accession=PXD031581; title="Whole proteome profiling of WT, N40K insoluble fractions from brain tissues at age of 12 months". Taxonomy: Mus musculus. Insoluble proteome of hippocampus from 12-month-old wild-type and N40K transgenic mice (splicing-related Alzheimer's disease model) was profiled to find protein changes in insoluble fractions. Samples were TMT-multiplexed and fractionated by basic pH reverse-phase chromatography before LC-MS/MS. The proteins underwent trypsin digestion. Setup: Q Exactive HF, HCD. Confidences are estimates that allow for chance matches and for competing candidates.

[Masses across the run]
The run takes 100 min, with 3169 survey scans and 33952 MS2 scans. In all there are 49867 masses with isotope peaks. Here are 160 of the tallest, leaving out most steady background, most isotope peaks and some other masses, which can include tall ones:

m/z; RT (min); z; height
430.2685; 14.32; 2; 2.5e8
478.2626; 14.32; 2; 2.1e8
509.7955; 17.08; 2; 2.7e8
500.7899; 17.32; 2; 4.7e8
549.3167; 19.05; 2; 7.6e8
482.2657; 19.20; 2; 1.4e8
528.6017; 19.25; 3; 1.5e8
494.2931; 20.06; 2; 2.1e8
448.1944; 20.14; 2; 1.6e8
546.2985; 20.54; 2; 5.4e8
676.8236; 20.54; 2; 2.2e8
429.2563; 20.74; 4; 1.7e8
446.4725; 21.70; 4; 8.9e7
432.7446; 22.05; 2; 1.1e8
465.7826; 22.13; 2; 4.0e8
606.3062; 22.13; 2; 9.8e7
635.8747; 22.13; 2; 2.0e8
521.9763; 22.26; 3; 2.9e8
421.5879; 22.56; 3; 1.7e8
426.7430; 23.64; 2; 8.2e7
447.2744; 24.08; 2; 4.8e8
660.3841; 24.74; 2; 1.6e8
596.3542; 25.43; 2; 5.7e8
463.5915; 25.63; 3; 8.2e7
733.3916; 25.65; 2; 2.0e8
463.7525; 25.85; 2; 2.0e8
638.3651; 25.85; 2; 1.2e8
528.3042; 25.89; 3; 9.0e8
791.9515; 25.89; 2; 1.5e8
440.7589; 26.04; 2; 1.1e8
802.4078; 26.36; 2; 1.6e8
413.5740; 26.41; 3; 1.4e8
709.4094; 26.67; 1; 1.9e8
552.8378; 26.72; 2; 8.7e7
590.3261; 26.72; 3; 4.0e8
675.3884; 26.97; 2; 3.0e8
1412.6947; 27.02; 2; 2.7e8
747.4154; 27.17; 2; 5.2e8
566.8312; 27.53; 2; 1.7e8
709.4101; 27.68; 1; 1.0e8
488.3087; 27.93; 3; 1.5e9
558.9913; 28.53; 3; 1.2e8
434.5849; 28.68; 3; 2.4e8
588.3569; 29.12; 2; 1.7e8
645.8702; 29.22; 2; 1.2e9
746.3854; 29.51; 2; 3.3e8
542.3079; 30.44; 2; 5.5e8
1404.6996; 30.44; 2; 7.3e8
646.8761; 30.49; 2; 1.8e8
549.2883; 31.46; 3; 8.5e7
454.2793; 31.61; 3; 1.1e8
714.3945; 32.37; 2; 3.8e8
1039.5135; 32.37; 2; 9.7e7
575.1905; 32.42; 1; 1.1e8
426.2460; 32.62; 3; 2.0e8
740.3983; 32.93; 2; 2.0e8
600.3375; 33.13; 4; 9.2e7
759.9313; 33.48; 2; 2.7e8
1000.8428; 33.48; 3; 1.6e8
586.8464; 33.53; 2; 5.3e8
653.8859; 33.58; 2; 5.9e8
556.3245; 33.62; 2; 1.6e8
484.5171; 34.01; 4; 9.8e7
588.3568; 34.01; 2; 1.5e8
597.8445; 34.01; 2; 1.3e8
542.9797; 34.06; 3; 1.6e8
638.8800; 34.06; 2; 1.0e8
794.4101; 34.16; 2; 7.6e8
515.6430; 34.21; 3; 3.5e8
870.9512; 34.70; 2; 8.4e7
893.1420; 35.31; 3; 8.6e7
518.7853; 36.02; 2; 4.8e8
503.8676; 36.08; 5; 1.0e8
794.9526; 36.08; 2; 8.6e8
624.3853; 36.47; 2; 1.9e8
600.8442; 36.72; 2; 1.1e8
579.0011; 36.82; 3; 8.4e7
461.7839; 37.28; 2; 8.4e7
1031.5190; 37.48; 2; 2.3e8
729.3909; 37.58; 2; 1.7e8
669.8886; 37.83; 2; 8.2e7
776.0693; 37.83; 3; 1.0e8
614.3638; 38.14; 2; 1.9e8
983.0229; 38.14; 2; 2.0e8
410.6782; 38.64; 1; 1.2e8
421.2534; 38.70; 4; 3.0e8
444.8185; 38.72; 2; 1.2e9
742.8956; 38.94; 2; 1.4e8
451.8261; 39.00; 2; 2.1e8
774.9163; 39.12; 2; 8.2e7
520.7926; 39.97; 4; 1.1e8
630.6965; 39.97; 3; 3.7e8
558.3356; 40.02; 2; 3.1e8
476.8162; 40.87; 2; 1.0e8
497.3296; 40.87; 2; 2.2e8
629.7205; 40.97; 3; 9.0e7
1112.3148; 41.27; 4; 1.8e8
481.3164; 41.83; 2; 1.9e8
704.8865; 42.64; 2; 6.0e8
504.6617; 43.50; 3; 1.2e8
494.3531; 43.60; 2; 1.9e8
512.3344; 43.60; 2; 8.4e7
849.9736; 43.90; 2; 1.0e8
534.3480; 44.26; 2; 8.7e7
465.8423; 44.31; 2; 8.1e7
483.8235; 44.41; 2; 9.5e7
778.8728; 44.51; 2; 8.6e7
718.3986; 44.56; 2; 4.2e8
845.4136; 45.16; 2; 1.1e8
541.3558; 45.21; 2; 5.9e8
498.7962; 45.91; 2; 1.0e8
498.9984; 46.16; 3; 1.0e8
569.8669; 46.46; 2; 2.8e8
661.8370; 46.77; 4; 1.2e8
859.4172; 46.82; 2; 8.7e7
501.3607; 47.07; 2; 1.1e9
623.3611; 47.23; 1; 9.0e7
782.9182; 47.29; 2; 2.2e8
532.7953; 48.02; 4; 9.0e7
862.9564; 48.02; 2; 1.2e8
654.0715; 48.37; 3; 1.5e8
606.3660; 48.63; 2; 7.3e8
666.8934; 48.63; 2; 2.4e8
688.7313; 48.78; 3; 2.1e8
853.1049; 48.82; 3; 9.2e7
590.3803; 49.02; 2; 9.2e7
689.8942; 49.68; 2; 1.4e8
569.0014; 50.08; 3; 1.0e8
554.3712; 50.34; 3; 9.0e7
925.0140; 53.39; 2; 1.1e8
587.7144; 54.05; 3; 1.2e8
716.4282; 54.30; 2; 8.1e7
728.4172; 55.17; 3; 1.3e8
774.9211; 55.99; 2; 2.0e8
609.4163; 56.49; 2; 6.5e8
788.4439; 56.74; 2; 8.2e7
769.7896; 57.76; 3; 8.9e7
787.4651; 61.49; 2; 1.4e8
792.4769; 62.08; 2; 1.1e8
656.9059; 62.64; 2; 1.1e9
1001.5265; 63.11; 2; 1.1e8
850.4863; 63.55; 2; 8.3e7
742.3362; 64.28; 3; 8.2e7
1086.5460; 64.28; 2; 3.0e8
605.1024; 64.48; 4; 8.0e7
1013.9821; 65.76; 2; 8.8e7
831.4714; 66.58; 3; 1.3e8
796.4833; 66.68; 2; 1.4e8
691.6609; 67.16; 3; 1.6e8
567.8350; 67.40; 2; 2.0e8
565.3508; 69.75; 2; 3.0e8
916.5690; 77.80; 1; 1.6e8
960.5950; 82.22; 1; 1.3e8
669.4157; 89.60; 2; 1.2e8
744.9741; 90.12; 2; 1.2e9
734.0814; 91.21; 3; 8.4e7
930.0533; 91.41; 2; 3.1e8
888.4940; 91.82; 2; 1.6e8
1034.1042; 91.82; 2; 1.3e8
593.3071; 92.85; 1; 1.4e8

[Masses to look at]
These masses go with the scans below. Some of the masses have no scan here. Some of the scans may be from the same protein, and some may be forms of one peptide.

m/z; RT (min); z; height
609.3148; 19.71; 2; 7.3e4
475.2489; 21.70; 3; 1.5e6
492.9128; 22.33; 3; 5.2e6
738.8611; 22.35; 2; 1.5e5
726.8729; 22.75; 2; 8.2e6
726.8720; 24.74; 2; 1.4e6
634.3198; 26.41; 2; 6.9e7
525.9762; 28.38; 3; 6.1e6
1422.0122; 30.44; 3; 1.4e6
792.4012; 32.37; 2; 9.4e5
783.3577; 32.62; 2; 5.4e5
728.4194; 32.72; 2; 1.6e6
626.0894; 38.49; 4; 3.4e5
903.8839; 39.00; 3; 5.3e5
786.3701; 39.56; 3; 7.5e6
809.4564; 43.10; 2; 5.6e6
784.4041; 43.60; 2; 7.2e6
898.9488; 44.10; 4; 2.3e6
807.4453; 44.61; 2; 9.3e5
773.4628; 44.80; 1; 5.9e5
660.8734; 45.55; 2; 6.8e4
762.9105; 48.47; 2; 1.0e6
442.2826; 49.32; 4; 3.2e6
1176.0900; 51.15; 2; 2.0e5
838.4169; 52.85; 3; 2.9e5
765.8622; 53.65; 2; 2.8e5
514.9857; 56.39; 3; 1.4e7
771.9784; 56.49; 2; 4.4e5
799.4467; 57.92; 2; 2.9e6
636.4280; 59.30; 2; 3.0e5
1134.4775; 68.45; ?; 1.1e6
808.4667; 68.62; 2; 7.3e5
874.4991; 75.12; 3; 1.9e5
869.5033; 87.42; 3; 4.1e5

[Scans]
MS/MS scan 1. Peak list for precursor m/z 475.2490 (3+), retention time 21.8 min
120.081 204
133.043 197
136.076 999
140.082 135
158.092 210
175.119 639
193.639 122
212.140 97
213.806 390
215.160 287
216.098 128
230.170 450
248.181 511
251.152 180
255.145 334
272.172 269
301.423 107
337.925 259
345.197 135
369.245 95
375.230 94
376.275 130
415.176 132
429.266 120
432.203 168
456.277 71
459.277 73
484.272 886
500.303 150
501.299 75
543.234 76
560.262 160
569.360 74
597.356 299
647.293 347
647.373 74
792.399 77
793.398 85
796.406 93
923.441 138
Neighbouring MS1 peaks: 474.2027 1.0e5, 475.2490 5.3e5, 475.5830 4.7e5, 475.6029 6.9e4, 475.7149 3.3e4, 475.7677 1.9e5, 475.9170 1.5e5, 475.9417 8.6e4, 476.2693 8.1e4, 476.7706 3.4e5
Annotation: y1 (175.119) | y2 (272.172) | y3 (432.203) | y4 (560.262) | y5 (647.293) | y7 (923.441) | b1²⁺ (193.639) | b2 (501.299) | b2²⁺ (251.152) | y1-NH3 (158.092) | y2-NH3 (255.145) | y3-NH3 (415.176) | y4-NH3 (543.234) | b2-NH3 (484.272) | b3-NH3 (597.356) | internal-SQ (216.098) | imm C(cam) (133.043) | imm Y (136.076) | cleaved tag (230.170)
Top hit: [TMT6plex]-RDLYSQC[Carbamidomethyl]PR
How sure: confident, 99%
From: Prickle-like protein 2 (Prickle2, Q80Y24)

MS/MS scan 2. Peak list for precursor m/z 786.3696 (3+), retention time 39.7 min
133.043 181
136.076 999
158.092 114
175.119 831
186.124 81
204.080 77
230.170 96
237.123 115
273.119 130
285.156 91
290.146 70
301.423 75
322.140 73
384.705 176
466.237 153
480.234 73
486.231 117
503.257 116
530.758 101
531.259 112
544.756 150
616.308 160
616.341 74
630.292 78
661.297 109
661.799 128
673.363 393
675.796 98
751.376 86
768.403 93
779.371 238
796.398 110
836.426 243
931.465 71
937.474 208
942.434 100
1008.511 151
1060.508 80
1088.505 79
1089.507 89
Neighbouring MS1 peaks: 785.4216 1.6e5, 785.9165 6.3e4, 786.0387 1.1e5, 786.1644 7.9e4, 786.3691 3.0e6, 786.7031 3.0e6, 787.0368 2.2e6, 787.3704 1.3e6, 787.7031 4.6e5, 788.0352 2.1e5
Annotation: y1 (175.119) | y2 (290.146) | y4 (503.257) | y5 (616.341) | y6 (673.363) | y7 (836.426) | y8 (937.474) | y9 (1008.511) | b4 (796.398) | b5²⁺ (480.234) | b6 (1088.505) | b6²⁺ (544.756) | y1-NH3 (158.092) | y2-NH3 (273.119) | y4-NH3 (486.231) | b3-NH3 (616.308) | b4-NH3 (779.371) | b5-NH3 (942.434) | a4 (768.403) | a6 (1060.508) | internal-GLN (285.156) | internal-TYG (322.140) | imm C(cam) (133.043) | imm Y (136.076) | cleaved tag (230.170) | b6 isotope (1089.507)
Top hit: [TMT6plex]-RC[Carbamidomethyl]SYYETC[Carbamidomethyl]ATYGLNVDR
How sure: confident, 99%
From: Arf-GAP with GTPase, ANK repeat and PH domain-containing protein 2 (Agap2, Q3UHD9)

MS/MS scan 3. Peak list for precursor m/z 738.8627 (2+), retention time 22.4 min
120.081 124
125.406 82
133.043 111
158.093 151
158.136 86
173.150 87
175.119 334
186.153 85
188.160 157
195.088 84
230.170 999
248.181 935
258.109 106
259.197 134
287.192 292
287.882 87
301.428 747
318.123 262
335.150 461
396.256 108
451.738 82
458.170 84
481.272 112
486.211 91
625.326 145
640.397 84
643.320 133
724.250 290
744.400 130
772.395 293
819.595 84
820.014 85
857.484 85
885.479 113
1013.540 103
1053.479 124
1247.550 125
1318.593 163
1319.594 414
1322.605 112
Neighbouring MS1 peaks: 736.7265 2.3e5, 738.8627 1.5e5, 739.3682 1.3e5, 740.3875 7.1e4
Annotation: y1 (175.119) | y2 (335.150) | y9 (1053.479) | b1 (287.192) | b3 (481.272) | b5 (625.326) | b6 (772.395) | b7 (885.479) | b8 (1013.540) | y1-NH3 (158.093) | y2-NH3 (318.123) | a1 (259.197) | a2 (396.256) | a6 (744.400) | a7 (857.484) | imm F (120.081) | imm C(cam) (133.043) | cleaved tag (230.170)
Top hit: [TMT6plex]-GHGGSFIQEC[Carbamidomethyl]R
How sure: confident, 99%
From: Prickle-like protein 2 (Prickle2, Q80Y24)

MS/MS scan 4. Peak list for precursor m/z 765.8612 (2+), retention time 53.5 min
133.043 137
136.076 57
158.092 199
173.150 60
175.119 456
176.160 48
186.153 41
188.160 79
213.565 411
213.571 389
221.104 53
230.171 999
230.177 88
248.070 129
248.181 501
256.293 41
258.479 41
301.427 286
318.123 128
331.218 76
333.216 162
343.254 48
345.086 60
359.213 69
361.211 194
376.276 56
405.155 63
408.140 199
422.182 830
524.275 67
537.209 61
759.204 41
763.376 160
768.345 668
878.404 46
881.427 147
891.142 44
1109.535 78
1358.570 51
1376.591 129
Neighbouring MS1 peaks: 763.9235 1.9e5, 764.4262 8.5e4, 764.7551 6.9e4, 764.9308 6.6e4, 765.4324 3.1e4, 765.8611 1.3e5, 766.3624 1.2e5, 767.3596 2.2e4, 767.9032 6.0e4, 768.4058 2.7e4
Annotation: y1 (175.119) | y3 (422.182) | y4 (537.209) | y6 (763.376) | y7 (878.404) | b1 (361.211) | b2 (524.275) | b4 (768.345) | b5 (881.427) | b7 (1109.535) | y1-NH3 (158.092) | y2-NH3 (318.123) | y3-NH3 (405.155) | a1 (333.216) | internal-SC[Carbamidomethyl] (248.070) | internal-YED (408.140) | imm C(cam) (133.043) | imm Y (136.076) | cleaved tag (230.171)
Top hit: [TMT6plex]-MYEDLLDSC[Carbamidomethyl]R
How sure: confident, 99%
From: Nuclear antigen Sp100 (Sp100, Q8C405) (or a close relative)

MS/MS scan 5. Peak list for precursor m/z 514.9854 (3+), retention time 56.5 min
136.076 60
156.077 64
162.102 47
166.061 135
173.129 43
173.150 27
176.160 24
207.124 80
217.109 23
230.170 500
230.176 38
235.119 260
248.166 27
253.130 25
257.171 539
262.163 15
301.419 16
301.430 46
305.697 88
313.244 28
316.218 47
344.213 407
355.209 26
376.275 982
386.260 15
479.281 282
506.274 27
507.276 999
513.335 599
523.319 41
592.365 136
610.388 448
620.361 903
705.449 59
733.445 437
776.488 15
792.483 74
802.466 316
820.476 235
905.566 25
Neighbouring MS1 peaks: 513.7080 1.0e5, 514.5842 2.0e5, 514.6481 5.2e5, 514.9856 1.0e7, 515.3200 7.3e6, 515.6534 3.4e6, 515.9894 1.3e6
Annotation: y1 (376.275) | y2 (513.335) | y2²⁺ (257.171) | y3 (610.388) | y3²⁺ (305.697) | b1 (344.213) | b2 (507.276) | b3 (620.361) | b4 (733.445) | b5 (820.476) | b5-H2O (802.466) | a1 (316.218) | a2 (479.281) | a3 (592.365) | a4 (705.449) | a5 (792.483) | internal-PH-CO (207.124) | internal-PH (235.119) | imm Y (136.076) | cleaved tag (230.170)
Top hit: [TMT6plex]-NYLLSLPHK[TMT6plex]
How sure: confident, 99%
From: Mitogen-activated protein kinase 1 (Mapk1, P63085)

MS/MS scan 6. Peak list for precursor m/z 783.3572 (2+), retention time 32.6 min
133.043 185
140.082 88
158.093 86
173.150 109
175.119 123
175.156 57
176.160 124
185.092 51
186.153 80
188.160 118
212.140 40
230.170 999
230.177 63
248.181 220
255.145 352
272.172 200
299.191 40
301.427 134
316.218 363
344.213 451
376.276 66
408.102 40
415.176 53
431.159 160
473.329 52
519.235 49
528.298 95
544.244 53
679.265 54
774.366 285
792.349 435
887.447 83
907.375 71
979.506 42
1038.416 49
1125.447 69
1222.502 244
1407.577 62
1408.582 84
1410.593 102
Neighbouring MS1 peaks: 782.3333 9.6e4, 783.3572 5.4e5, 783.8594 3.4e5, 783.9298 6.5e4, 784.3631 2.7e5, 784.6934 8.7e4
Annotation: y1 (175.119) | y2 (272.172) | y4 (519.235) | y5 (679.265) | y6 (792.349) | y7 (907.375) | y8 (1038.416) | y9 (1125.447) | y10 (1222.502) | b1 (344.213) | b3 (528.298) | b5 (774.366) | b6 (887.447) | y1-NH3 (158.093) | y2-NH3 (255.145) | y3-NH3 (415.176) | a1 (316.218) | internal-PS (185.092) | internal-C[Carbamidomethyl]SC[Carbamidomethyl] (408.102) | internal-PSMD (431.159) | internal-PSMDL (544.244) | imm C(cam) (133.043) | cleaved tag (230.170)
Top hit: [TMT6plex]-NPSMDLC[Carbamidomethyl]SC[Carbamidomethyl]PR
How sure: confident, 99%
From: Putative ATP-dependent RNA helicase DHX57 (Dhx57, Q6P5D3)

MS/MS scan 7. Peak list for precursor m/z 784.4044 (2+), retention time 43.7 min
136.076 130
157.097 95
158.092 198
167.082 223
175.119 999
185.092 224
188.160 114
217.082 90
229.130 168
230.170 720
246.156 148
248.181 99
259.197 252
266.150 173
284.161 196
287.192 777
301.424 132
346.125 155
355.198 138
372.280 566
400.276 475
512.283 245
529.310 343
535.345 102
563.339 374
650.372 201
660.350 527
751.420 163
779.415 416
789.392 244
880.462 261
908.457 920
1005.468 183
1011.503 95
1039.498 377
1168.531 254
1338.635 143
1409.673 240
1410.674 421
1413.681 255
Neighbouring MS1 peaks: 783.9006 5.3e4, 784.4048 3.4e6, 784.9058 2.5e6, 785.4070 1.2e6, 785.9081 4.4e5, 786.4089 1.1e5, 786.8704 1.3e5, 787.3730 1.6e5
Annotation: y1 (175.119) | y2 (246.156) | y5 (529.310) | y6 (660.350) | y7 (789.392) | y9 (1005.468) | y10 (1168.531) | b1 (287.192) | b2 (400.276) | b3 (563.339) | b4 (650.372) | b5 (779.415) | b6 (908.457) | b7 (1039.498) | y1-NH3 (158.092) | y2-NH3 (229.130) | y5-NH3 (512.283) | a1 (259.197) | a2 (372.280) | a3 (535.345) | a5 (751.420) | a6 (880.462) | a7 (1011.503) | internal-PS-CO (157.097) | internal-PS-H2O (167.082) | internal-PS (185.092) | internal-SE (217.082) | internal-PSV-H2O (266.150) | internal-PSV (284.161) | internal-SEE (346.125) | internal-PSVA (355.198) | imm Y (136.076) | cleaved tag (230.170)
Top hit: [TMT6plex]-GIYSEEMPSVAR
How sure: confident, 99%
From: UPF0606 protein KIAA1549 (Kiaa1549, Q68FD9)

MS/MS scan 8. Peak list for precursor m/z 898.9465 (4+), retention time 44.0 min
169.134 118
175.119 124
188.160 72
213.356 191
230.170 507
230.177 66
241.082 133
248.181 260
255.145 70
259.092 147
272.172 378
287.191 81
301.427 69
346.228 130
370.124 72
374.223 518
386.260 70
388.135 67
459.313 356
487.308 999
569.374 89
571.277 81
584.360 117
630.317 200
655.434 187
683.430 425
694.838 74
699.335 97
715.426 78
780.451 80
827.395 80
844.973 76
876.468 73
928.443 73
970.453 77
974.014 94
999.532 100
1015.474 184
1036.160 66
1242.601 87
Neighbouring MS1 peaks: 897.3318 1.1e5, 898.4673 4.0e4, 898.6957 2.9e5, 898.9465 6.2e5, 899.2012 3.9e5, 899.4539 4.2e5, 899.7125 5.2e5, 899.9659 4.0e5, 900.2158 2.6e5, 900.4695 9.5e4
Annotation: y1 (175.119) | y2 (272.172) | y11²⁺ (630.317) | y12²⁺ (694.838) | y22³⁺ (970.453) | b1 (287.191) | b2 (374.223) | b3 (487.308) | b4 (584.360) | b5 (683.430) | b7²⁺ (569.374) | b9²⁺ (715.426) | y2-NH3 (255.145) | y4-NH3 (571.277) | y5-NH3 (699.335) | y6-NH3 (827.395) | y7-NH3 (928.443) | y8-NH3 (1015.474) | y11-NH3 (1242.601) | a2 (346.228) | a3 (459.313) | a5 (655.434) | internal-EE-H2O (241.082) | internal-EE (259.092) | internal-EEE-H2O (370.124) | internal-EEE (388.135) | internal-PK[TMT6plex]YEE (876.468) | cleaved tag (230.170)
Top hit: [TMT6plex]-GSIPVPK[TMT6plex]YEEEEEEEEGGISTQQC[Carbamidomethyl]RPR at M+1
How sure: fairly confident, 90%
From: Prickle-like protein 2 (Prickle2, Q80Y24)

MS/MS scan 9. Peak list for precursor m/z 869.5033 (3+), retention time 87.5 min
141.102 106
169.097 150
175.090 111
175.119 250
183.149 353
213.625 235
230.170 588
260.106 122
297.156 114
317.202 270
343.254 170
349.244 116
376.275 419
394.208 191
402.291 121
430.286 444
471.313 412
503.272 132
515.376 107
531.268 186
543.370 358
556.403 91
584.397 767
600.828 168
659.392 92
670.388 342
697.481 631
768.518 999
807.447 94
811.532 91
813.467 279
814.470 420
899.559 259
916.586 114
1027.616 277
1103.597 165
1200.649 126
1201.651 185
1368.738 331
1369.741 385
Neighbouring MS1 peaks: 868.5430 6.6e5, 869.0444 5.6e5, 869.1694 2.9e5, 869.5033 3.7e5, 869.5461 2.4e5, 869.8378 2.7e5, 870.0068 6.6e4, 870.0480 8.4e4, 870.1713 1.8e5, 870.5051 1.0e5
Annotation: y1 (175.119) | y6 (670.388) | y7 (807.447) | y10 (1103.597) | y11 (1200.649) | y11²⁺ (600.828) | y13 (1368.738) | b1 (343.254) | b2 (471.313) | b3 (584.397) | b4 (697.481) | b5 (768.518) | b6 (899.559) | b7 (1027.616) | a3 (556.403) | internal-PA-CO (141.102) | internal-PA (169.097) | internal-MQ (260.106) | internal-PAQ (297.156) | internal-PPAQ (394.208) | internal-PPAQH (531.268) | cleaved tag (230.170) | y11 isotope (1201.651) | y13 isotope (1369.741)
Top hit: [TMT6plex]-IQLIAMQPIPAPPAQHPVLADR at M+1
How sure: confident, 99%
From: UPF0606 protein KIAA1549 (Kiaa1549, Q68FD9)

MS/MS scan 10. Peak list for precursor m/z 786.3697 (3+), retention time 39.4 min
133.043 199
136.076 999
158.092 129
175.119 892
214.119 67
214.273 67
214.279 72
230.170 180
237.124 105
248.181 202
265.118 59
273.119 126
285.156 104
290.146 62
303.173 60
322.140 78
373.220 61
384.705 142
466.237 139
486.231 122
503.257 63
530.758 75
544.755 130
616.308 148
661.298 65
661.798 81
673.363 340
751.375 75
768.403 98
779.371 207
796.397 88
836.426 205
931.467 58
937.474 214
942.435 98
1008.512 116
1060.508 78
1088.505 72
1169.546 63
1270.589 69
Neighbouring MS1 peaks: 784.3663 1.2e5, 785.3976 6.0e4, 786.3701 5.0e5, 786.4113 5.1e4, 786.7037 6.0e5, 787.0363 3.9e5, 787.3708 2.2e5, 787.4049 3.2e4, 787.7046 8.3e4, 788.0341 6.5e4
The same precursor as scan 2 and at about the same time. The peaks in common include that scan's b6²⁺, y1, y2, y4, y6, y7, y8 and y9.
Annotation: y1 (175.119) | y2 (290.146) | y4 (503.257) | y6 (673.363) | y7 (836.426) | y8 (937.474) | y9 (1008.512) | b4 (796.397) | b6 (1088.505) | b6²⁺ (544.755) | y1-NH3 (158.092) | y2-NH3 (273.119) | y4-NH3 (486.231) | b3-NH3 (616.308) | b4-NH3 (779.371) | b5-NH3 (942.435) | a4 (768.403) | a6 (1060.508) | internal-NV (214.119) | internal-TY-CO (237.124) | internal-TY (265.118) | internal-GLN (285.156) | internal-TYG (322.140) | imm C(cam) (133.043) | imm Y (136.076) | cleaved tag (230.170)
Top hit: [TMT6plex]-RC[Carbamidomethyl]SYYETC[Carbamidomethyl]ATYGLNVDR
How sure: confident, 99%
From: Arf-GAP with GTPase, ANK repeat and PH domain-containing protein 2 (Agap2, Q3UHD9)

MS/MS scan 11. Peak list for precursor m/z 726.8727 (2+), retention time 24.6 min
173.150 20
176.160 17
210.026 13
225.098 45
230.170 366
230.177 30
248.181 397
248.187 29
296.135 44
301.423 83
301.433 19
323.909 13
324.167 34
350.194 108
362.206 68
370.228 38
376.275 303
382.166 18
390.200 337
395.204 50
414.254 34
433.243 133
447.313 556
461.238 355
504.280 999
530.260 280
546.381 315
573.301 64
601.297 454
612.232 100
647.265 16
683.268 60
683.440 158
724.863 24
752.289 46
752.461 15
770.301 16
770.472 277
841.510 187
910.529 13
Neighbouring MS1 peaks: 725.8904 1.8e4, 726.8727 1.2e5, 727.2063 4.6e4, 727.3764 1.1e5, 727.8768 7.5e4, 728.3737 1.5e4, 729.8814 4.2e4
Annotation: y1 (376.275) | y2 (447.313) | y3 (546.381) | y4 (683.440) | y5 (770.472) | y6 (841.510) | b1 (390.200) | b2 (461.238) | b3 (612.232) | b4 (683.268) | b5 (770.301) | y5-H2O (752.461) | b5-H2O (752.289) | a1 (362.206) | a2 (433.243) | internal-SH (225.098) | internal-ASH (296.135) | internal-SHV (324.167) | internal-ASHV (395.204) | cleaved tag (230.170)
Top hit: [TMT6plex]-C[Carbamidomethyl]AC[Trioxidation]ASHVAK[TMT6plex]
How sure: fairly confident, 90%
From: Drebrin (Dbn1, Q9QXS6)

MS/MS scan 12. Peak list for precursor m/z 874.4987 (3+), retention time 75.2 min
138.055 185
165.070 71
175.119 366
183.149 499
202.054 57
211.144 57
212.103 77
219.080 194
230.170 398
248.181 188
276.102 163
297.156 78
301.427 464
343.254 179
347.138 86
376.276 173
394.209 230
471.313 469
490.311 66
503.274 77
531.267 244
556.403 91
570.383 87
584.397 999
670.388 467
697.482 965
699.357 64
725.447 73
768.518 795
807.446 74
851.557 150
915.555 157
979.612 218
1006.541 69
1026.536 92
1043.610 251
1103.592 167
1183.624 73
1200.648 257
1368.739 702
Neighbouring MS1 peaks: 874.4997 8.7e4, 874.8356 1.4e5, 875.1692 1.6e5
Annotation: y1 (175.119) | y6 (670.388) | y7 (807.446) | y9 (1006.541) | y10 (1103.592) | y11 (1200.648) | y13 (1368.739) | b1 (343.254) | b2 (471.313) | b3 (584.397) | b4 (697.482) | b5 (768.518) | b6 (915.555) | b7 (1043.610) | y11-NH3 (1183.624) | b6-CH4SO (851.557) | b7-CH4SO (979.612) | a3 (556.403) | internal-PI-CO (183.149) | internal-PI (211.144) | internal-AM[Oxidation] (219.080) | internal-M[Oxidation]Q (276.102) | internal-PAQ (297.156) | internal-AM[Oxidation]Q (347.138) | internal-PPAQ (394.209) | internal-PPAQH (531.267) | cleaved tag (230.170)
Top hit: [TMT6plex]-IQLIAM[Oxidation]QPIPAPPAQHPVLADR
How sure: confident, 99%
From: UPF0606 protein KIAA1549 (Kiaa1549, Q68FD9)

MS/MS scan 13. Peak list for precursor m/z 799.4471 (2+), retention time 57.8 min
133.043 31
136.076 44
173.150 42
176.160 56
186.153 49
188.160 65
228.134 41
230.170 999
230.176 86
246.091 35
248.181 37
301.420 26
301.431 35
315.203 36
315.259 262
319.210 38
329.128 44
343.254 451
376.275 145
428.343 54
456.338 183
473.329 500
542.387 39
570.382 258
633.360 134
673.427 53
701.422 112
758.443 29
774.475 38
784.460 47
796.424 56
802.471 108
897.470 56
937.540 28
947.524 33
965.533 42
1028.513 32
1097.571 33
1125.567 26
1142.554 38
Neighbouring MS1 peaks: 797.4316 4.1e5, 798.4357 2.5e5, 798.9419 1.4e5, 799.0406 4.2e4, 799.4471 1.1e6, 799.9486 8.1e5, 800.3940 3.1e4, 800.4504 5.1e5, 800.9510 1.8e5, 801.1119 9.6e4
Annotation: y1 (376.275) | y2 (473.329) | y3 (633.360) | y4 (796.424) | y5 (897.470) | y6 (1028.513) | y7 (1142.554) | b1 (343.254) | b2 (456.338) | b3 (570.382) | b4 (701.422) | b5 (802.471) | b6 (965.533) | b7 (1125.567) | b5-H2O (784.460) | b6-H2O (947.524) | a1 (315.259) | a2 (428.343) | a3 (542.387) | a4 (673.427) | a5 (774.475) | a6 (937.540) | a7 (1097.571) | internal-IN (228.134) | internal-NM (246.091) | imm C(cam) (133.043) | imm Y (136.076) | cleaved tag (230.170)
Top hit: [TMT6plex]-LINMTYC[Carbamidomethyl]PK[TMT6plex]
How sure: confident, 99%
From: MAP kinase-activating death domain protein (Madd, Q80U28)

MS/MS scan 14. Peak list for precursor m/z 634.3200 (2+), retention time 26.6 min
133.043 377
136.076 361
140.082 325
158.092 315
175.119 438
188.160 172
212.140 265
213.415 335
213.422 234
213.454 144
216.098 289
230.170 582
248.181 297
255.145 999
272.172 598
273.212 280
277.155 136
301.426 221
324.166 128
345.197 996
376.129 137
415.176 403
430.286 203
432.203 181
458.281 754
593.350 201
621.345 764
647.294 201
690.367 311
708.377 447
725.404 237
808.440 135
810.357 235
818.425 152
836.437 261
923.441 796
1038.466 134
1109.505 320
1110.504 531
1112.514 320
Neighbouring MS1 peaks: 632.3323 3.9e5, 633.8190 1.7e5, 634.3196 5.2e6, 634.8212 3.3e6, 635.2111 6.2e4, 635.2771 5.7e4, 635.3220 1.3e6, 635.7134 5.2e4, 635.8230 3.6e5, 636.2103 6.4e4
Relative to scan 1, the neutral mass is about 156.10 Da lighter. Recurring here: scan 1's y1, y2, y3, y5 and y7. Shifted by that mass: scan 1's b2 to 345.197 (b1 here).
Annotation: y1 (175.119) | y2 (272.172) | y3 (432.203) | y5 (647.294) | y6 (810.357) | y7 (923.441) | b1 (345.197) | b2 (458.281) | b3 (621.345) | b4 (708.377) | b5 (836.437) | y1-NH3 (158.092) | y2-NH3 (255.145) | y3-NH3 (415.176) | b4-H2O (690.367) | b5-H2O (818.425) | a2 (430.286) | a3 (593.350) | a5 (808.440) | internal-SQ (216.098) | internal-LY (277.155) | internal-SQC[Carbamidomethyl] (376.129) | imm C(cam) (133.043) | imm Y (136.076) | cleaved tag (230.170)
Top hit: [TMT6plex]-DLYSQC[Carbamidomethyl]PR
How sure: confident, 99%
From: Prickle-like protein 2 (Prickle2, Q80Y24)

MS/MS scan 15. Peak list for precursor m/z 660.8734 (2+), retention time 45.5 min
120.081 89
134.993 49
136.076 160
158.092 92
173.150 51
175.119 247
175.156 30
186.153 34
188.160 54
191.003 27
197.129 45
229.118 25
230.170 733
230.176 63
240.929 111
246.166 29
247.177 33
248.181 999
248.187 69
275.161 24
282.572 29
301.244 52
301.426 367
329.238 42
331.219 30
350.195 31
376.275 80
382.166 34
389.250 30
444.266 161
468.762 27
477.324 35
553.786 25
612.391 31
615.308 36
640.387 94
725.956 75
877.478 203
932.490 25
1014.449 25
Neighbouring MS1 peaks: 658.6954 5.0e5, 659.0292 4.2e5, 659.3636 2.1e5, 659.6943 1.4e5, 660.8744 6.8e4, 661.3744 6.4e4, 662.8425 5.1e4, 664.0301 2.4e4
Annotation: y1 (175.119) | y3 (389.250) | y7 (877.478) | b1 (329.238) | b2 (444.266) | b4 (640.387) | b6 (932.490) | y1-NH3 (158.092) | a1 (301.244) | a4 (612.391) | imm Y (136.076) | cleaved tag (230.170)
Top hit: [TMT6plex]-VDPVYETLR
How sure: fairly confident, 95%
From: SH3 and cysteine-rich domain-containing protein 2 (Stac2, Q8R1B0)

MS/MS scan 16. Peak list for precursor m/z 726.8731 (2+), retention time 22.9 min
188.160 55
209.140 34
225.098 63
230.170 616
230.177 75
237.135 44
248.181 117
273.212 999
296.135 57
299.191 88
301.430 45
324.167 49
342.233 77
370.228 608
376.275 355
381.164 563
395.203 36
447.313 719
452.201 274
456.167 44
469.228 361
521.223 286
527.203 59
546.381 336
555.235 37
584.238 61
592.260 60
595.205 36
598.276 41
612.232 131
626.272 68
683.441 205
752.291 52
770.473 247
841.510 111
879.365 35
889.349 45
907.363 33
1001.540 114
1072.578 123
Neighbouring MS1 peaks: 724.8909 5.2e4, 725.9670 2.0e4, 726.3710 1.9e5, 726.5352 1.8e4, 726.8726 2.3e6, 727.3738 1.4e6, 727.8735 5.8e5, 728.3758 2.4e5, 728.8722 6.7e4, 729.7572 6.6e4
Same precursor as scan 11, but 2 min earlier. A modification may sit on another residue here, which would move the fragments between the two sites. Recurring here: that scan's b3, y1, y2, y3, y4, y5 and y6.
Annotation: y1 (376.275) | y2 (447.313) | y3 (546.381) | y4 (683.441) | y5 (770.473) | y6 (841.510) | y7 (1001.540) | y8 (1072.578) | b1 (381.164) | b2 (452.201) | b3 (612.232) | b6 (907.363) | b5-H2O (752.291) | b6-H2O (889.349) | a3 (584.238) | a6 (879.365) | internal-HV-CO (209.140) | internal-SH (225.098) | internal-HV (237.135) | internal-ASH (296.135) | internal-SHV (324.167) | internal-ASHV (395.203) | internal-C[Carbamidomethyl]ASH (456.167) | cleaved tag (230.170)
Top hit: [TMT6plex]-C[Trioxidation]AC[Carbamidomethyl]ASHVAK[TMT6plex]
How sure: fairly confident, 90%
From: Drebrin (Dbn1, Q9QXS6)

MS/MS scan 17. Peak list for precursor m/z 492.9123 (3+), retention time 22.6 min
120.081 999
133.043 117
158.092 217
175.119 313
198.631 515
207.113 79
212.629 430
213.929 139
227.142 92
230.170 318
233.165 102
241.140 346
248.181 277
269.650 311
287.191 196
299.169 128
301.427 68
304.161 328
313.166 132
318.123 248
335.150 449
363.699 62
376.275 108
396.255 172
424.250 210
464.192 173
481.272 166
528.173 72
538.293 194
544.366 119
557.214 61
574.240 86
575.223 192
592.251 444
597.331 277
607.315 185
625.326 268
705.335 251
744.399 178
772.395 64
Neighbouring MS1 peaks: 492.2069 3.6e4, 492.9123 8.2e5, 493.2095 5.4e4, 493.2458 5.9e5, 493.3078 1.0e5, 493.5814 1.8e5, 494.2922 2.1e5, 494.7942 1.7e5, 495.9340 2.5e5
Same neutral mass as scan 3, at another charge and at about the same time. Recurring here: that scan's b1, b3, b5, b6, y1 and y2.
Annotation: y1 (175.119) | y2 (335.150) | y3 (464.192) | y4 (592.251) | y5 (705.335) | b1 (287.191) | b2 (424.250) | b2²⁺ (212.629) | b3 (481.272) | b3²⁺ (241.140) | b4 (538.293) | b4²⁺ (269.650) | b5 (625.326) | b5²⁺ (313.166) | b6 (772.395) | y1-NH3 (158.092) | y2-NH3 (318.123) | y4-H2O (574.240) | y4-NH3 (575.223) | b5-H2O (607.315) | b5-H2O²⁺ (304.161) | a2 (396.255) | a5 (597.331) | a6 (744.399) | imm F (120.081) | imm C(cam) (133.043) | cleaved tag (230.170)
Top hit: [TMT6plex]-GHGGSFIQEC[Carbamidomethyl]R
How sure: confident, 99%
From: Prickle-like protein 2 (Prickle2, Q80Y24)

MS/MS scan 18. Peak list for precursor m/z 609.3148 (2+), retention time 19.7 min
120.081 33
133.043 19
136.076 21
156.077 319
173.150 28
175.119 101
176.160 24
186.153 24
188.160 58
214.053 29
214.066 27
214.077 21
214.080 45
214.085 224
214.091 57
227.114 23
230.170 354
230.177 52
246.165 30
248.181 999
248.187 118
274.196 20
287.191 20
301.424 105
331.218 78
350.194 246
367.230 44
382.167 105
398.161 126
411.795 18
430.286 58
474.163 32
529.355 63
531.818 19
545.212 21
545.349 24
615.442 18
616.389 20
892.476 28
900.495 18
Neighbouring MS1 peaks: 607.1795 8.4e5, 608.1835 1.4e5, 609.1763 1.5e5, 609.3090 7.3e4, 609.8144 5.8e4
Annotation: y1 (156.077) | y2 (227.114) | y5 (545.212) | b1 (331.218) | b2 (430.286) | b3 (529.355) | b4 (616.389) | imm C(cam) (133.043) | cleaved tag (230.170)
Top hit: [TMT6plex]-TVVSGSC[Carbamidomethyl]AAH
How sure: confident, 99%
From: Protein RCC2 (Rcc2, Q8BK67)

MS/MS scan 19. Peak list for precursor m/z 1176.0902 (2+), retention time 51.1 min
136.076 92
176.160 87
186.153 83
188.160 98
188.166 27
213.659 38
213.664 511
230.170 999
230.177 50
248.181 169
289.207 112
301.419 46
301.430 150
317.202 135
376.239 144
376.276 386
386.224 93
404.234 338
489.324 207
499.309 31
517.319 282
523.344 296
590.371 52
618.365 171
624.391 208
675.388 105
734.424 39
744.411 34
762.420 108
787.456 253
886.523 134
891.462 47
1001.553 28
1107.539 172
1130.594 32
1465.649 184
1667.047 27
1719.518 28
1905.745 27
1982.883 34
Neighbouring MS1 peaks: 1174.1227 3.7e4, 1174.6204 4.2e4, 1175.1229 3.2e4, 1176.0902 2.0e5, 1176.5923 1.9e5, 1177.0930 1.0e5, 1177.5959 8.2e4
Annotation: y1 (376.276) | y2 (523.344) | y3 (624.391) | y4 (787.456) | y5 (886.523) | y6 (1001.553) | y7 (1130.594) | b1 (317.202) | b2 (404.234) | b3 (517.319) | b4 (618.365) | b5 (675.388) | b6 (762.420) | b7 (891.462) | b9 (1107.539) | b12 (1465.649) | b2-H2O (386.224) | b3-H2O (499.309) | b6-H2O (744.411) | a1 (289.207) | a2 (376.239) | a3 (489.324) | a4 (590.371) | a6 (734.424) | imm Y (136.076) | cleaved tag (230.170)
Top hit: [TMT6plex]-SSLTGSETDNEDVYTFK[TMT6plex]
How sure: confident, 99%
From: GRB2-associated-binding protein 2 (Gab2, Q9Z1S8)

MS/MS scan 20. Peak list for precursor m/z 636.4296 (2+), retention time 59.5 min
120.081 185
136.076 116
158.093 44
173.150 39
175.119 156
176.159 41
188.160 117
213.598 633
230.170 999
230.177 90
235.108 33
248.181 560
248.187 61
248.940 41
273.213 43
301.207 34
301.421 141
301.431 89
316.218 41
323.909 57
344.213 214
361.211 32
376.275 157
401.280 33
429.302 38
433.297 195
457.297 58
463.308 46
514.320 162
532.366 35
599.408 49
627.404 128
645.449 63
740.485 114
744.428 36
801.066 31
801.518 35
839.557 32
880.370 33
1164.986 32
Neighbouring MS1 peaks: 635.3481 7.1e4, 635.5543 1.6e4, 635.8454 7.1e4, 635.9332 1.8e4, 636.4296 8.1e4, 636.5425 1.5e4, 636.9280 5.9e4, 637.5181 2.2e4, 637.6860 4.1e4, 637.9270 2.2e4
Annotation: y1 (376.275) | y2 (433.297) | y3 (532.366) | y4 (645.449) | b1 (344.213) | b2 (457.297) | b3 (514.320) | b4 (627.404) | b5 (740.485) | b6 (839.557) | a1 (316.218) | a2 (429.302) | a4 (599.408) | cleaved tag (230.170)
Top hit: [TMT6plex]-NLGIIVGK[TMT6plex]
How sure: confident, 99%
From: Nuclear antigen Sp100 (Sp100, Q8C405)

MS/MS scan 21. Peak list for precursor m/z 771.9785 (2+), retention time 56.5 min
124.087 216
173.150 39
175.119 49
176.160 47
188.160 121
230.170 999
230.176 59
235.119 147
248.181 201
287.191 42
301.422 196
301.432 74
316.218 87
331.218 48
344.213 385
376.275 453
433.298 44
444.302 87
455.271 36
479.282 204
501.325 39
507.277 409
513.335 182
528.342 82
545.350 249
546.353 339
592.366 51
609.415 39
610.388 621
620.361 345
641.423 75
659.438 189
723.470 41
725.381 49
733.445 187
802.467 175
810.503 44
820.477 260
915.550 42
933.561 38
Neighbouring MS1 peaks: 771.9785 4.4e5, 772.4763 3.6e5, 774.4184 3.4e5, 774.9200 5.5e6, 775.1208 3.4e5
The same neutral mass as scan 5, at another charge and at about the same time. Recurring here: scan 5's b1, b2, b3, b4, b5, y1, y2 and y3.
Annotation: y1 (376.275) | y2 (513.335) | y3 (610.388) | y4 (723.470) | y5 (810.503) | b1 (344.213) | b2 (507.277) | b3 (620.361) | b4 (733.445) | b5 (820.477) | b6 (933.561) | b5-H2O (802.467) | b6-H2O (915.550) | a1 (316.218) | a2 (479.282) | a3 (592.366) | internal-PH (235.119) | cleaved tag (230.170)
Top hit: [TMT6plex]-NYLLSLPHK[TMT6plex]
How sure: confident, 99%
From: Mitogen-activated protein kinase 1 (Mapk1, P63085)

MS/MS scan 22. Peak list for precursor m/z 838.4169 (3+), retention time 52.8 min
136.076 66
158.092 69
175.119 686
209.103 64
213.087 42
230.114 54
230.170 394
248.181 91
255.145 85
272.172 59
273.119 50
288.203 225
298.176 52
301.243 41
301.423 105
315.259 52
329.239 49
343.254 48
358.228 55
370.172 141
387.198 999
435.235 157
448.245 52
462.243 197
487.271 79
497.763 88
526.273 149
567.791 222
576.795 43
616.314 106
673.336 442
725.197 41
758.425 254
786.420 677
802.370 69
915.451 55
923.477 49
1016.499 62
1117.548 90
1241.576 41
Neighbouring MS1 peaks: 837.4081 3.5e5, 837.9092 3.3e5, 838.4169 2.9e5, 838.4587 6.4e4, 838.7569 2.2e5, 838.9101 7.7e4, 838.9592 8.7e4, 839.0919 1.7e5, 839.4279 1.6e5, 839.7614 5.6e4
Annotation: y1 (175.119) | y3 (387.198) | y7 (802.370) | y8 (915.451) | y9 (1016.499) | y10 (1117.548) | b1 (358.228) | b2 (487.271) | b3 (616.314) | b4 (673.336) | b5 (786.420) | b6 (923.477) | b6²⁺ (462.243) | b7²⁺ (497.763) | b8²⁺ (526.273) | b9²⁺ (576.795) | y1-NH3 (158.092) | y2-NH3 (273.119) | y3-NH3 (370.172) | b9-H2O²⁺ (567.791) | a5 (758.425) | internal-HA (209.103) | internal-DP (213.087) | internal-AGT (230.114) | cleaved tag (230.170)
Top hit: [TMT6plex]-QEEGLHAGTMLTTLTAQDPDR
How sure: fairly confident, 90%
From: Cadherin-2 (Cdh2, P15116)

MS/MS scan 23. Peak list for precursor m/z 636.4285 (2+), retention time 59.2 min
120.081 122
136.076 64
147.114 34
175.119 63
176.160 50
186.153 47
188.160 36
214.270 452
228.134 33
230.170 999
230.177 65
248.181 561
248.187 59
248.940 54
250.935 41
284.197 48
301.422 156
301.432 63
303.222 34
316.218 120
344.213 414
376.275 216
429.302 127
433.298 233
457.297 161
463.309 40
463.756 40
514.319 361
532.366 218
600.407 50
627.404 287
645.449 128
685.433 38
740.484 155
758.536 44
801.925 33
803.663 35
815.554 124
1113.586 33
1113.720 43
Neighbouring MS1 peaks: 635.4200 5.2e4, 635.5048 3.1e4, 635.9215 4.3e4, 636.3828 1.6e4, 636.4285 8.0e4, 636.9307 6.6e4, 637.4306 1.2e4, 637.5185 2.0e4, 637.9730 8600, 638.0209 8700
The same precursor as scan 20 and at about the same time. The peaks in common include that scan's b2, b3, b4, b5, y1, y2, y3 and y4.
Annotation: y1 (376.275) | y2 (433.298) | y3 (532.366) | y4 (645.449) | y5 (758.536) | y6 (815.554) | b1 (344.213) | b2 (457.297) | b3 (514.319) | b4 (627.404) | b5 (740.484) | a1 (316.218) | a2 (429.302) | internal-LGI (284.197) | cleaved tag (230.170)
Top hit: [TMT6plex]-NLGIIVGK[TMT6plex]
How sure: confident, 99%
From: Nuclear antigen Sp100 (Sp100, Q8C405)

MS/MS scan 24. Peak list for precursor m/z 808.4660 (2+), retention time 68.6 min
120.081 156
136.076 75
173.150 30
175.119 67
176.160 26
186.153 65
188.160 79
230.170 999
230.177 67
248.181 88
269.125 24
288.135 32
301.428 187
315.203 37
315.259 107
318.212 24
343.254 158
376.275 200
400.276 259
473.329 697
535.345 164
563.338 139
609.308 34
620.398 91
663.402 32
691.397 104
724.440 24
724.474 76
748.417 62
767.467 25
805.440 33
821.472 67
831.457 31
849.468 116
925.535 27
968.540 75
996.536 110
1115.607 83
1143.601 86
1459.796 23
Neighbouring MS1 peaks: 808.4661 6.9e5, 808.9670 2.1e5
Annotation: y1 (376.275) | y2 (473.329) | y3 (620.398) | y4 (767.467) | y6 (925.535) | b1 (343.254) | b2 (400.276) | b3 (563.338) | b4 (691.397) | b5 (748.417) | b6 (849.468) | b7 (996.536) | b8 (1143.601) | b6-H2O (831.457) | a1 (315.259) | a3 (535.345) | a4 (663.402) | a6 (821.472) | a7 (968.540) | a8 (1115.607) | imm F (120.081) | imm Y (136.076) | cleaved tag (230.170)
Top hit: [TMT6plex]-LGYQGTFFPK[TMT6plex]
How sure: confident, 99%
From: Nocturnin (Noct, O35710)

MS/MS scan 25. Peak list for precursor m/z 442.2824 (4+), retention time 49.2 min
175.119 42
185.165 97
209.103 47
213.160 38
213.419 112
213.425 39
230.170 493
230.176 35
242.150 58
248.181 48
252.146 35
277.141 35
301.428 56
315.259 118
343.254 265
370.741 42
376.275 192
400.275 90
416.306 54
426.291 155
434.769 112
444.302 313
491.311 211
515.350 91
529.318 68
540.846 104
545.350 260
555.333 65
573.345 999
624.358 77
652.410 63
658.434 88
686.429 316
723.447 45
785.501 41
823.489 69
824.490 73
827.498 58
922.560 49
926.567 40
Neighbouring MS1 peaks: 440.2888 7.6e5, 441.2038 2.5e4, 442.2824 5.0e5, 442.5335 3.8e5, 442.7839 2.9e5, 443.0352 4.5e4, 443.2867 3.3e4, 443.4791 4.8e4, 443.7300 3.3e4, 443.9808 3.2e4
Annotation: y1 (376.275) | y4²⁺ (370.741) | y5²⁺ (434.769) | y6²⁺ (491.311) | y7²⁺ (540.846) | b1 (343.254) | b2 (444.302) | b3 (573.345) | b4 (686.429) | b5 (785.501) | y2-NH3 (515.350) | y3-NH3 (652.410) | y4-NH3 (723.447) | b2-H2O (426.291) | b3-H2O (555.333) | a1 (315.259) | a2 (416.306) | a3 (545.350) | a4 (658.434) | internal-LV-CO (185.165) | internal-AH (209.103) | internal-LV (213.160) | internal-LQ (242.150) | cleaved tag (230.170)
Top hit: [TMT6plex]-LTELVLQAHRK[TMT6plex]
How sure: confident, 99%
From: Ras-related protein Rab-15 (Rab15, Q8K386)

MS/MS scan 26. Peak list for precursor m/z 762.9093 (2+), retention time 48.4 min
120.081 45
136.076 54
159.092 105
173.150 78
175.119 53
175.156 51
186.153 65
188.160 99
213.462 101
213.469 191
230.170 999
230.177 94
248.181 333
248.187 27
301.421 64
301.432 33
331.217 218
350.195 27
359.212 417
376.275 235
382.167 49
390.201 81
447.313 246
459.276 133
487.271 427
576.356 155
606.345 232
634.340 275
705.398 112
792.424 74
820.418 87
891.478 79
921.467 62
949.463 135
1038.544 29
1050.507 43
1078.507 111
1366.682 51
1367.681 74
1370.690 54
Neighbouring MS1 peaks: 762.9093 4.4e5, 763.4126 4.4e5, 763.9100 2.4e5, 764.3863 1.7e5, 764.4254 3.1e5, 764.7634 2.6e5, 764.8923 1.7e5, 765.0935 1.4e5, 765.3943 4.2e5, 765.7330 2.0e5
Annotation: y1 (376.275) | y2 (447.313) | y3 (576.356) | y4 (705.398) | y5 (891.478) | y6 (1038.544) | b1 (359.212) | b2 (487.271) | b3 (634.340) | b4 (820.418) | b5 (949.463) | b6 (1078.507) | a1 (331.217) | a2 (459.276) | a3 (606.345) | a4 (792.424) | a5 (921.467) | a6 (1050.507) | imm F (120.081) | imm W (159.092) | cleaved tag (230.170)
Top hit: [TMT6plex]-EQFWEQ[Deamidated]AK[TMT6plex]
How sure: confident, 99%
From: Drebrin (Dbn1, Q9QXS6)

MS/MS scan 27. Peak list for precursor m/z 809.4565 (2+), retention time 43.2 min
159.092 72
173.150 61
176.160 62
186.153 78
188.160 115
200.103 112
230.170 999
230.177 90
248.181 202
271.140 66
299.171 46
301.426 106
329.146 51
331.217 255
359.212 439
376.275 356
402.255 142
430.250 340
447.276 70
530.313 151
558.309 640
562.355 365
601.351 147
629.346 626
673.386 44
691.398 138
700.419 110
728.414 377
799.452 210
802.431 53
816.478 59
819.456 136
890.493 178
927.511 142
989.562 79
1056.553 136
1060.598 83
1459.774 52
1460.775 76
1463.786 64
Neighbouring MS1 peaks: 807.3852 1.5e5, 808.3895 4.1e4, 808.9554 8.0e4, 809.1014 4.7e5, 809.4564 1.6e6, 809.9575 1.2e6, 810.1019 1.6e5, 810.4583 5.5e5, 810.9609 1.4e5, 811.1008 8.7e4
Annotation: y1 (376.275) | y2 (562.355) | y3 (691.398) | y4 (819.456) | y5 (890.493) | y6 (989.562) | y7 (1060.598) | b1 (359.212) | b2 (430.250) | b3 (558.309) | b4 (629.346) | b5 (728.414) | b6 (799.452) | b7 (927.511) | b8 (1056.553) | y3-H2O (673.386) | y4-NH3 (802.431) | a1 (331.217) | a2 (402.255) | a3 (530.313) | a4 (601.351) | a5 (700.419) | internal-AQ (200.103) | internal-AQA (271.140) | internal-QAV (299.171) | internal-AQE (329.146) | imm W (159.092) | cleaved tag (230.170)
Top hit: [TMT6plex]-EAQAVAQEWK[TMT6plex]
How sure: confident, 99%
From: GTP-binding protein Di-Ras1 (Diras1, Q91Z61)

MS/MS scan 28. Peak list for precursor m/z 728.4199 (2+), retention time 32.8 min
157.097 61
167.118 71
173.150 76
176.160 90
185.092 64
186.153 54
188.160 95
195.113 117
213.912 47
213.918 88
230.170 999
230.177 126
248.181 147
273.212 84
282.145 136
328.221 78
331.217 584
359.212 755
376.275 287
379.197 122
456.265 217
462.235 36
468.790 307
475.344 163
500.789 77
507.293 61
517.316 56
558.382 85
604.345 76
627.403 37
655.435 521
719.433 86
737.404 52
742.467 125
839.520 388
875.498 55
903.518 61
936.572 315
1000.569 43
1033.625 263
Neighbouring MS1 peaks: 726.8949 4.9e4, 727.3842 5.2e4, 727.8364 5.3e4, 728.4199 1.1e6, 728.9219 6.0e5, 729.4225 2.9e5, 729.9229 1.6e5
Annotation: y1 (376.275) | y2 (475.344) | y4 (719.433) | y6 (903.518) | y7 (1000.569) | y7²⁺ (500.789) | b1 (359.212) | b2 (456.265) | b5 (737.404) | y3-CH4SO (558.382) | y4-CH4SO (655.435) | y5-CH4SO (742.467) | y6-CH4SO (839.520) | y7-CH4SO (936.572) | y7-CH4SO²⁺ (468.790) | y8-CH4SO (1033.625) | a1 (331.217) | internal-PPS (282.145) | internal-PPPS (379.197) | cleaved tag (230.170)
Top hit: [TMT6plex]-EPPPSPM[Oxidation]VK[TMT6plex]
How sure: confident, 99%
From: Arf-GAP with GTPase, ANK repeat and PH domain-containing protein 2 (Agap2, Q3UHD9)

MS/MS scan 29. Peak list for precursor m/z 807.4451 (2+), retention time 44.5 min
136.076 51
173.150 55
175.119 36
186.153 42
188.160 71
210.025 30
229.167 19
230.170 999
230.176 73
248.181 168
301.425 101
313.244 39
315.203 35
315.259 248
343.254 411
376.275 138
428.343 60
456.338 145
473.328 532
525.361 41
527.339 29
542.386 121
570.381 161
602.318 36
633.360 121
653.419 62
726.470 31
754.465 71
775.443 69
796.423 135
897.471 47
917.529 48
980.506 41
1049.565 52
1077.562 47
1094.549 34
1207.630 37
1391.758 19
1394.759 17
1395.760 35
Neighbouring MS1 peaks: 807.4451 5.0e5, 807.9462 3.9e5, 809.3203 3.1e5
Against scan 13, this peptide measures about 16.00 Da heavier. Recurring here: that scan's b1, b2, b3, y1, y2, y3, y4 and y5.
Annotation: y1 (376.275) | y2 (473.328) | y3 (633.360) | y4 (796.423) | y5 (897.471) | b1 (343.254) | b2 (456.338) | b3 (570.381) | y6-CH4SO (980.506) | y7-CH4SO (1094.549) | y8-CH4SO (1207.630) | b4-CH4SO (653.419) | b5-CH4SO (754.465) | b6-CH4SO (917.529) | b7-CH4SO (1077.562) | a1 (315.259) | a2 (428.343) | a3 (542.386) | precursor-CH4SO²⁺ (775.443) | imm Y (136.076) | cleaved tag (230.170)
Top hit: [TMT6plex]-LINM[Oxidation]TYC[Carbamidomethyl]PK[TMT6plex]
How sure: confident, 99%
From: MAP kinase-activating death domain protein (Madd, Q80U28)

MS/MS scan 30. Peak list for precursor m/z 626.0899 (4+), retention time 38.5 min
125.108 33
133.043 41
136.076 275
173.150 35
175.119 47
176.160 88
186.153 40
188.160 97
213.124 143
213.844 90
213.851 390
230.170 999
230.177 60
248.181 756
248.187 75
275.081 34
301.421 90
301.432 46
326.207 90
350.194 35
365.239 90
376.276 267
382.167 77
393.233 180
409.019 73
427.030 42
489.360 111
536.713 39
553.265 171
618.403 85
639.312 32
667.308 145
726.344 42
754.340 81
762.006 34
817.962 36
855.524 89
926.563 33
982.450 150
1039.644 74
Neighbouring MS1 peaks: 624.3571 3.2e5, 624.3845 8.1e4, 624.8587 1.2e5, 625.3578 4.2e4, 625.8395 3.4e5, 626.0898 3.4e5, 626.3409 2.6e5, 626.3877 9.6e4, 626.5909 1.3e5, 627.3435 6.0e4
Annotation: y1 (376.276) | y2 (489.360) | y3 (618.403) | b1 (393.233) | b2 (553.265) | b3 (667.308) | b4 (754.340) | b6 (982.450) | a1 (365.239) | a3 (639.312) | a4 (726.344) | imm C(cam) (133.043) | imm Y (136.076) | cleaved tag (230.170)
Top hit: [TMT6plex]-YC[Carbamidomethyl]NSLDEEEK[TMT6plex]RELK[TMT6plex] at M+1
How sure: confident, 99%
From: Prickle-like protein 2 (Prickle2, Q80Y24)

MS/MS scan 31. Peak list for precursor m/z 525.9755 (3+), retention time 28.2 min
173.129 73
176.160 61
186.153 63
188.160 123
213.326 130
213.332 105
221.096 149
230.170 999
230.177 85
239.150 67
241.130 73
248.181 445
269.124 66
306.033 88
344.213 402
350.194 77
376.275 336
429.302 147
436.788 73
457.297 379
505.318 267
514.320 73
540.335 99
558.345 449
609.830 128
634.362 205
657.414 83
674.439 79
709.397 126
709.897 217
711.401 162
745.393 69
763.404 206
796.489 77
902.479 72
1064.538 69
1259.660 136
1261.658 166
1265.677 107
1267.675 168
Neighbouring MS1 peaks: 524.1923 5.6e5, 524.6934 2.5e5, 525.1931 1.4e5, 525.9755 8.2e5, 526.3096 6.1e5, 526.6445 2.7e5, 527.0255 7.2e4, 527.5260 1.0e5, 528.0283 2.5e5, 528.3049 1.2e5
Annotation: y1 (376.275) | y2 (505.318) | y3 (634.362) | y4 (763.404) | b1 (344.213) | b2 (457.297) | b3 (558.345) | b4 (657.414) | y4-H2O (745.393) | y5-NH3 (902.479) | b3-H2O (540.335) | b5-NH3 (796.489) | a2 (429.302) | cleaved tag (230.170)
Top hit: [TMT6plex]-NITVREEEK[TMT6plex]
How sure: confident, 99%
From: U5 small nuclear ribonucleoprotein 200 kDa helicase (Snrnp200, Q6P4T2)

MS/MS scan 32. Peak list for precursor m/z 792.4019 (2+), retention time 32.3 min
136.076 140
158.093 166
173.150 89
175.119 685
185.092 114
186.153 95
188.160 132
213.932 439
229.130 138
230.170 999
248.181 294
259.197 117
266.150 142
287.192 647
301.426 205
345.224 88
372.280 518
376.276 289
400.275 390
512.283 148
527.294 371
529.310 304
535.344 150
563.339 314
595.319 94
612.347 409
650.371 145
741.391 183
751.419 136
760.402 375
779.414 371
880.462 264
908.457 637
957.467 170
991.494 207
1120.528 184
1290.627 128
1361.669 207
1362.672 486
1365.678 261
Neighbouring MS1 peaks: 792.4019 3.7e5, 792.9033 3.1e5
Compared with scan 7, the neutral mass is about 15.99 Da heavier. The peaks in common include that scan's b1, b2, b3, b4, b5, b6, y1 and y5.
Annotation: y1 (175.119) | y3 (345.224) | y5 (529.310) | b1 (287.192) | b2 (400.275) | b3 (563.339) | b4 (650.371) | b5 (779.414) | b6 (908.457) | y1-NH3 (158.093) | y2-NH3 (229.130) | y5-NH3 (512.283) | y6-CH4SO (612.347) | y7-CH4SO (741.391) | y9-CH4SO (957.467) | y10-CH4SO (1120.528) | b7-CH4SO (991.494) | a1 (259.197) | a2 (372.280) | a3 (535.344) | a5 (751.419) | a6 (880.462) | precursor-CH4SO²⁺ (760.402) | internal-PS (185.092) | imm Y (136.076) | cleaved tag (230.170)
Top hit: [TMT6plex]-GIYSEEM[Oxidation]PSVAR
How sure: confident, 99%
From: UPF0606 protein KIAA1549 (Kiaa1549, Q68FD9)

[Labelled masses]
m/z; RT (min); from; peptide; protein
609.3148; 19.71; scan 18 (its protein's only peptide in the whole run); [TMT6plex]-TVVSGSC[Carbamidomethyl]AAH; Rcc2 (rests on one peptide)
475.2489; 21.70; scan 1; [TMT6plex]-RDLYSQC[Carbamidomethyl]PR; Prickle2
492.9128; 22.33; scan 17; [TMT6plex]-GHGGSFIQEC[Carbamidomethyl]R; Prickle2
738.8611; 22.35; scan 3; [TMT6plex]-GHGGSFIQEC[Carbamidomethyl]R; Prickle2
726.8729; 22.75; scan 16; [TMT6plex]-C[Trioxidation]AC[Carbamidomethyl]ASHVAK[TMT6plex]; Dbn1
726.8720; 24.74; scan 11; [TMT6plex]-C[Carbamidomethyl]AC[Trioxidation]ASHVAK[TMT6plex]; Dbn1
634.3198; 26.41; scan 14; [TMT6plex]-DLYSQC[Carbamidomethyl]PR; Prickle2
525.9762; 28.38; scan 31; [TMT6plex]-NITVREEEK[TMT6plex]; Snrnp200
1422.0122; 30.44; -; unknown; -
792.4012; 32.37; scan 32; [TMT6plex]-GIYSEEM[Oxidation]PSVAR; Kiaa1549
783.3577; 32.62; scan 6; [TMT6plex]-NPSMDLC[Carbamidomethyl]SC[Carbamidomethyl]PR; Dhx57
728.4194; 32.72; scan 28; [TMT6plex]-EPPPSPM[Oxidation]VK[TMT6plex]; Agap2
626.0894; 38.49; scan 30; [TMT6plex]-YC[Carbamidomethyl]NSLDEEEK[TMT6plex]RELK[TMT6plex] at M+1; Prickle2
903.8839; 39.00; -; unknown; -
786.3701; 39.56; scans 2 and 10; [TMT6plex]-RC[Carbamidomethyl]SYYETC[Carbamidomethyl]ATYGLNVDR; Agap2
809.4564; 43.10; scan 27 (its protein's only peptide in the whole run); [TMT6plex]-EAQAVAQEWK[TMT6plex]; Diras1 (rests on one peptide)
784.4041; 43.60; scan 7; [TMT6plex]-GIYSEEMPSVAR; Kiaa1549
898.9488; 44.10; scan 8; [TMT6plex]-GSIPVPK[TMT6plex]YEEEEEEEEGGISTQQC[Carbamidomethyl]RPR at M+1; Prickle2
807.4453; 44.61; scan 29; [TMT6plex]-LINM[Oxidation]TYC[Carbamidomethyl]PK[TMT6plex]; Madd
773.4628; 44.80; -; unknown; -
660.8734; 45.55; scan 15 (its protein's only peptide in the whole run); [TMT6plex]-VDPVYETLR; Stac2 (rests on one peptide)
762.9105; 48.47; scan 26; [TMT6plex]-EQFWEQ[Deamidated]AK[TMT6plex]; Dbn1
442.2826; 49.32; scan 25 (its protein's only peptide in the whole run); [TMT6plex]-LTELVLQAHRK[TMT6plex]; Rab15 (rests on one peptide)
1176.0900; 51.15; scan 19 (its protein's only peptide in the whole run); [TMT6plex]-SSLTGSETDNEDVYTFK[TMT6plex]; Gab2 (rests on one peptide)
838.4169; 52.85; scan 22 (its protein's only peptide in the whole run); [TMT6plex]-QEEGLHAGTMLTTLTAQDPDR; Cdh2 (rests on one peptide)
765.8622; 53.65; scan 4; [TMT6plex]-MYEDLLDSC[Carbamidomethyl]R; Sp100 (or a close relative)
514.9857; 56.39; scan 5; [TMT6plex]-NYLLSLPHK[TMT6plex]; Mapk1
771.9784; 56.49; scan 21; [TMT6plex]-NYLLSLPHK[TMT6plex]; Mapk1
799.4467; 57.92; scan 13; [TMT6plex]-LINMTYC[Carbamidomethyl]PK[TMT6plex]; Madd
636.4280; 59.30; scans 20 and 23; [TMT6plex]-NLGIIVGK[TMT6plex]; Sp100
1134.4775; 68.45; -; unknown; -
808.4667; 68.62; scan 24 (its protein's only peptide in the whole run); [TMT6plex]-LGYQGTFFPK[TMT6plex]; Noct (rests on one peptide)
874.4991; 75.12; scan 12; [TMT6plex]-IQLIAM[Oxidation]QPIPAPPAQHPVLADR; Kiaa1549
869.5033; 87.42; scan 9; [TMT6plex]-IQLIAMQPIPAPPAQHPVLADR at M+1; Kiaa1549

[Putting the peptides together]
- Scans 1, 3, 8, 14, 17 and 30: 5 peptides of Prickle-like protein 2 (Prickle2, Q80Y24). These scans cover residues 89-102, 459-469, 496-522 and 743-751 of its 845 residues.
- Scans 2, 10 and 28: 2 peptides of Arf-GAP with GTPase, ANK repeat and PH domain-containing protein 2 (Agap2, Q3UHD9). These scans cover residues 535-551 and 817-825 of its 1186 residues.
- Scans 4, 20 and 23: 2 peptides of Nuclear antigen Sp100 (Sp100, Q8C405). These scans cover residues 60-69 and 555-562 of its 591 residues. 1 of the peptides could also come from a close relative.
- Scans 7, 9, 12 and 32: 2 peptides of UPF0606 protein KIAA1549 (Kiaa1549, Q68FD9). These scans cover residues 1475-1496 and 1788-1799 of its 1940 residues.
- Scans 11, 16 and 26: 2 peptides of Drebrin (Dbn1, Q9QXS6). These scans cover residues 96-104 and 178-185 of its 706 residues.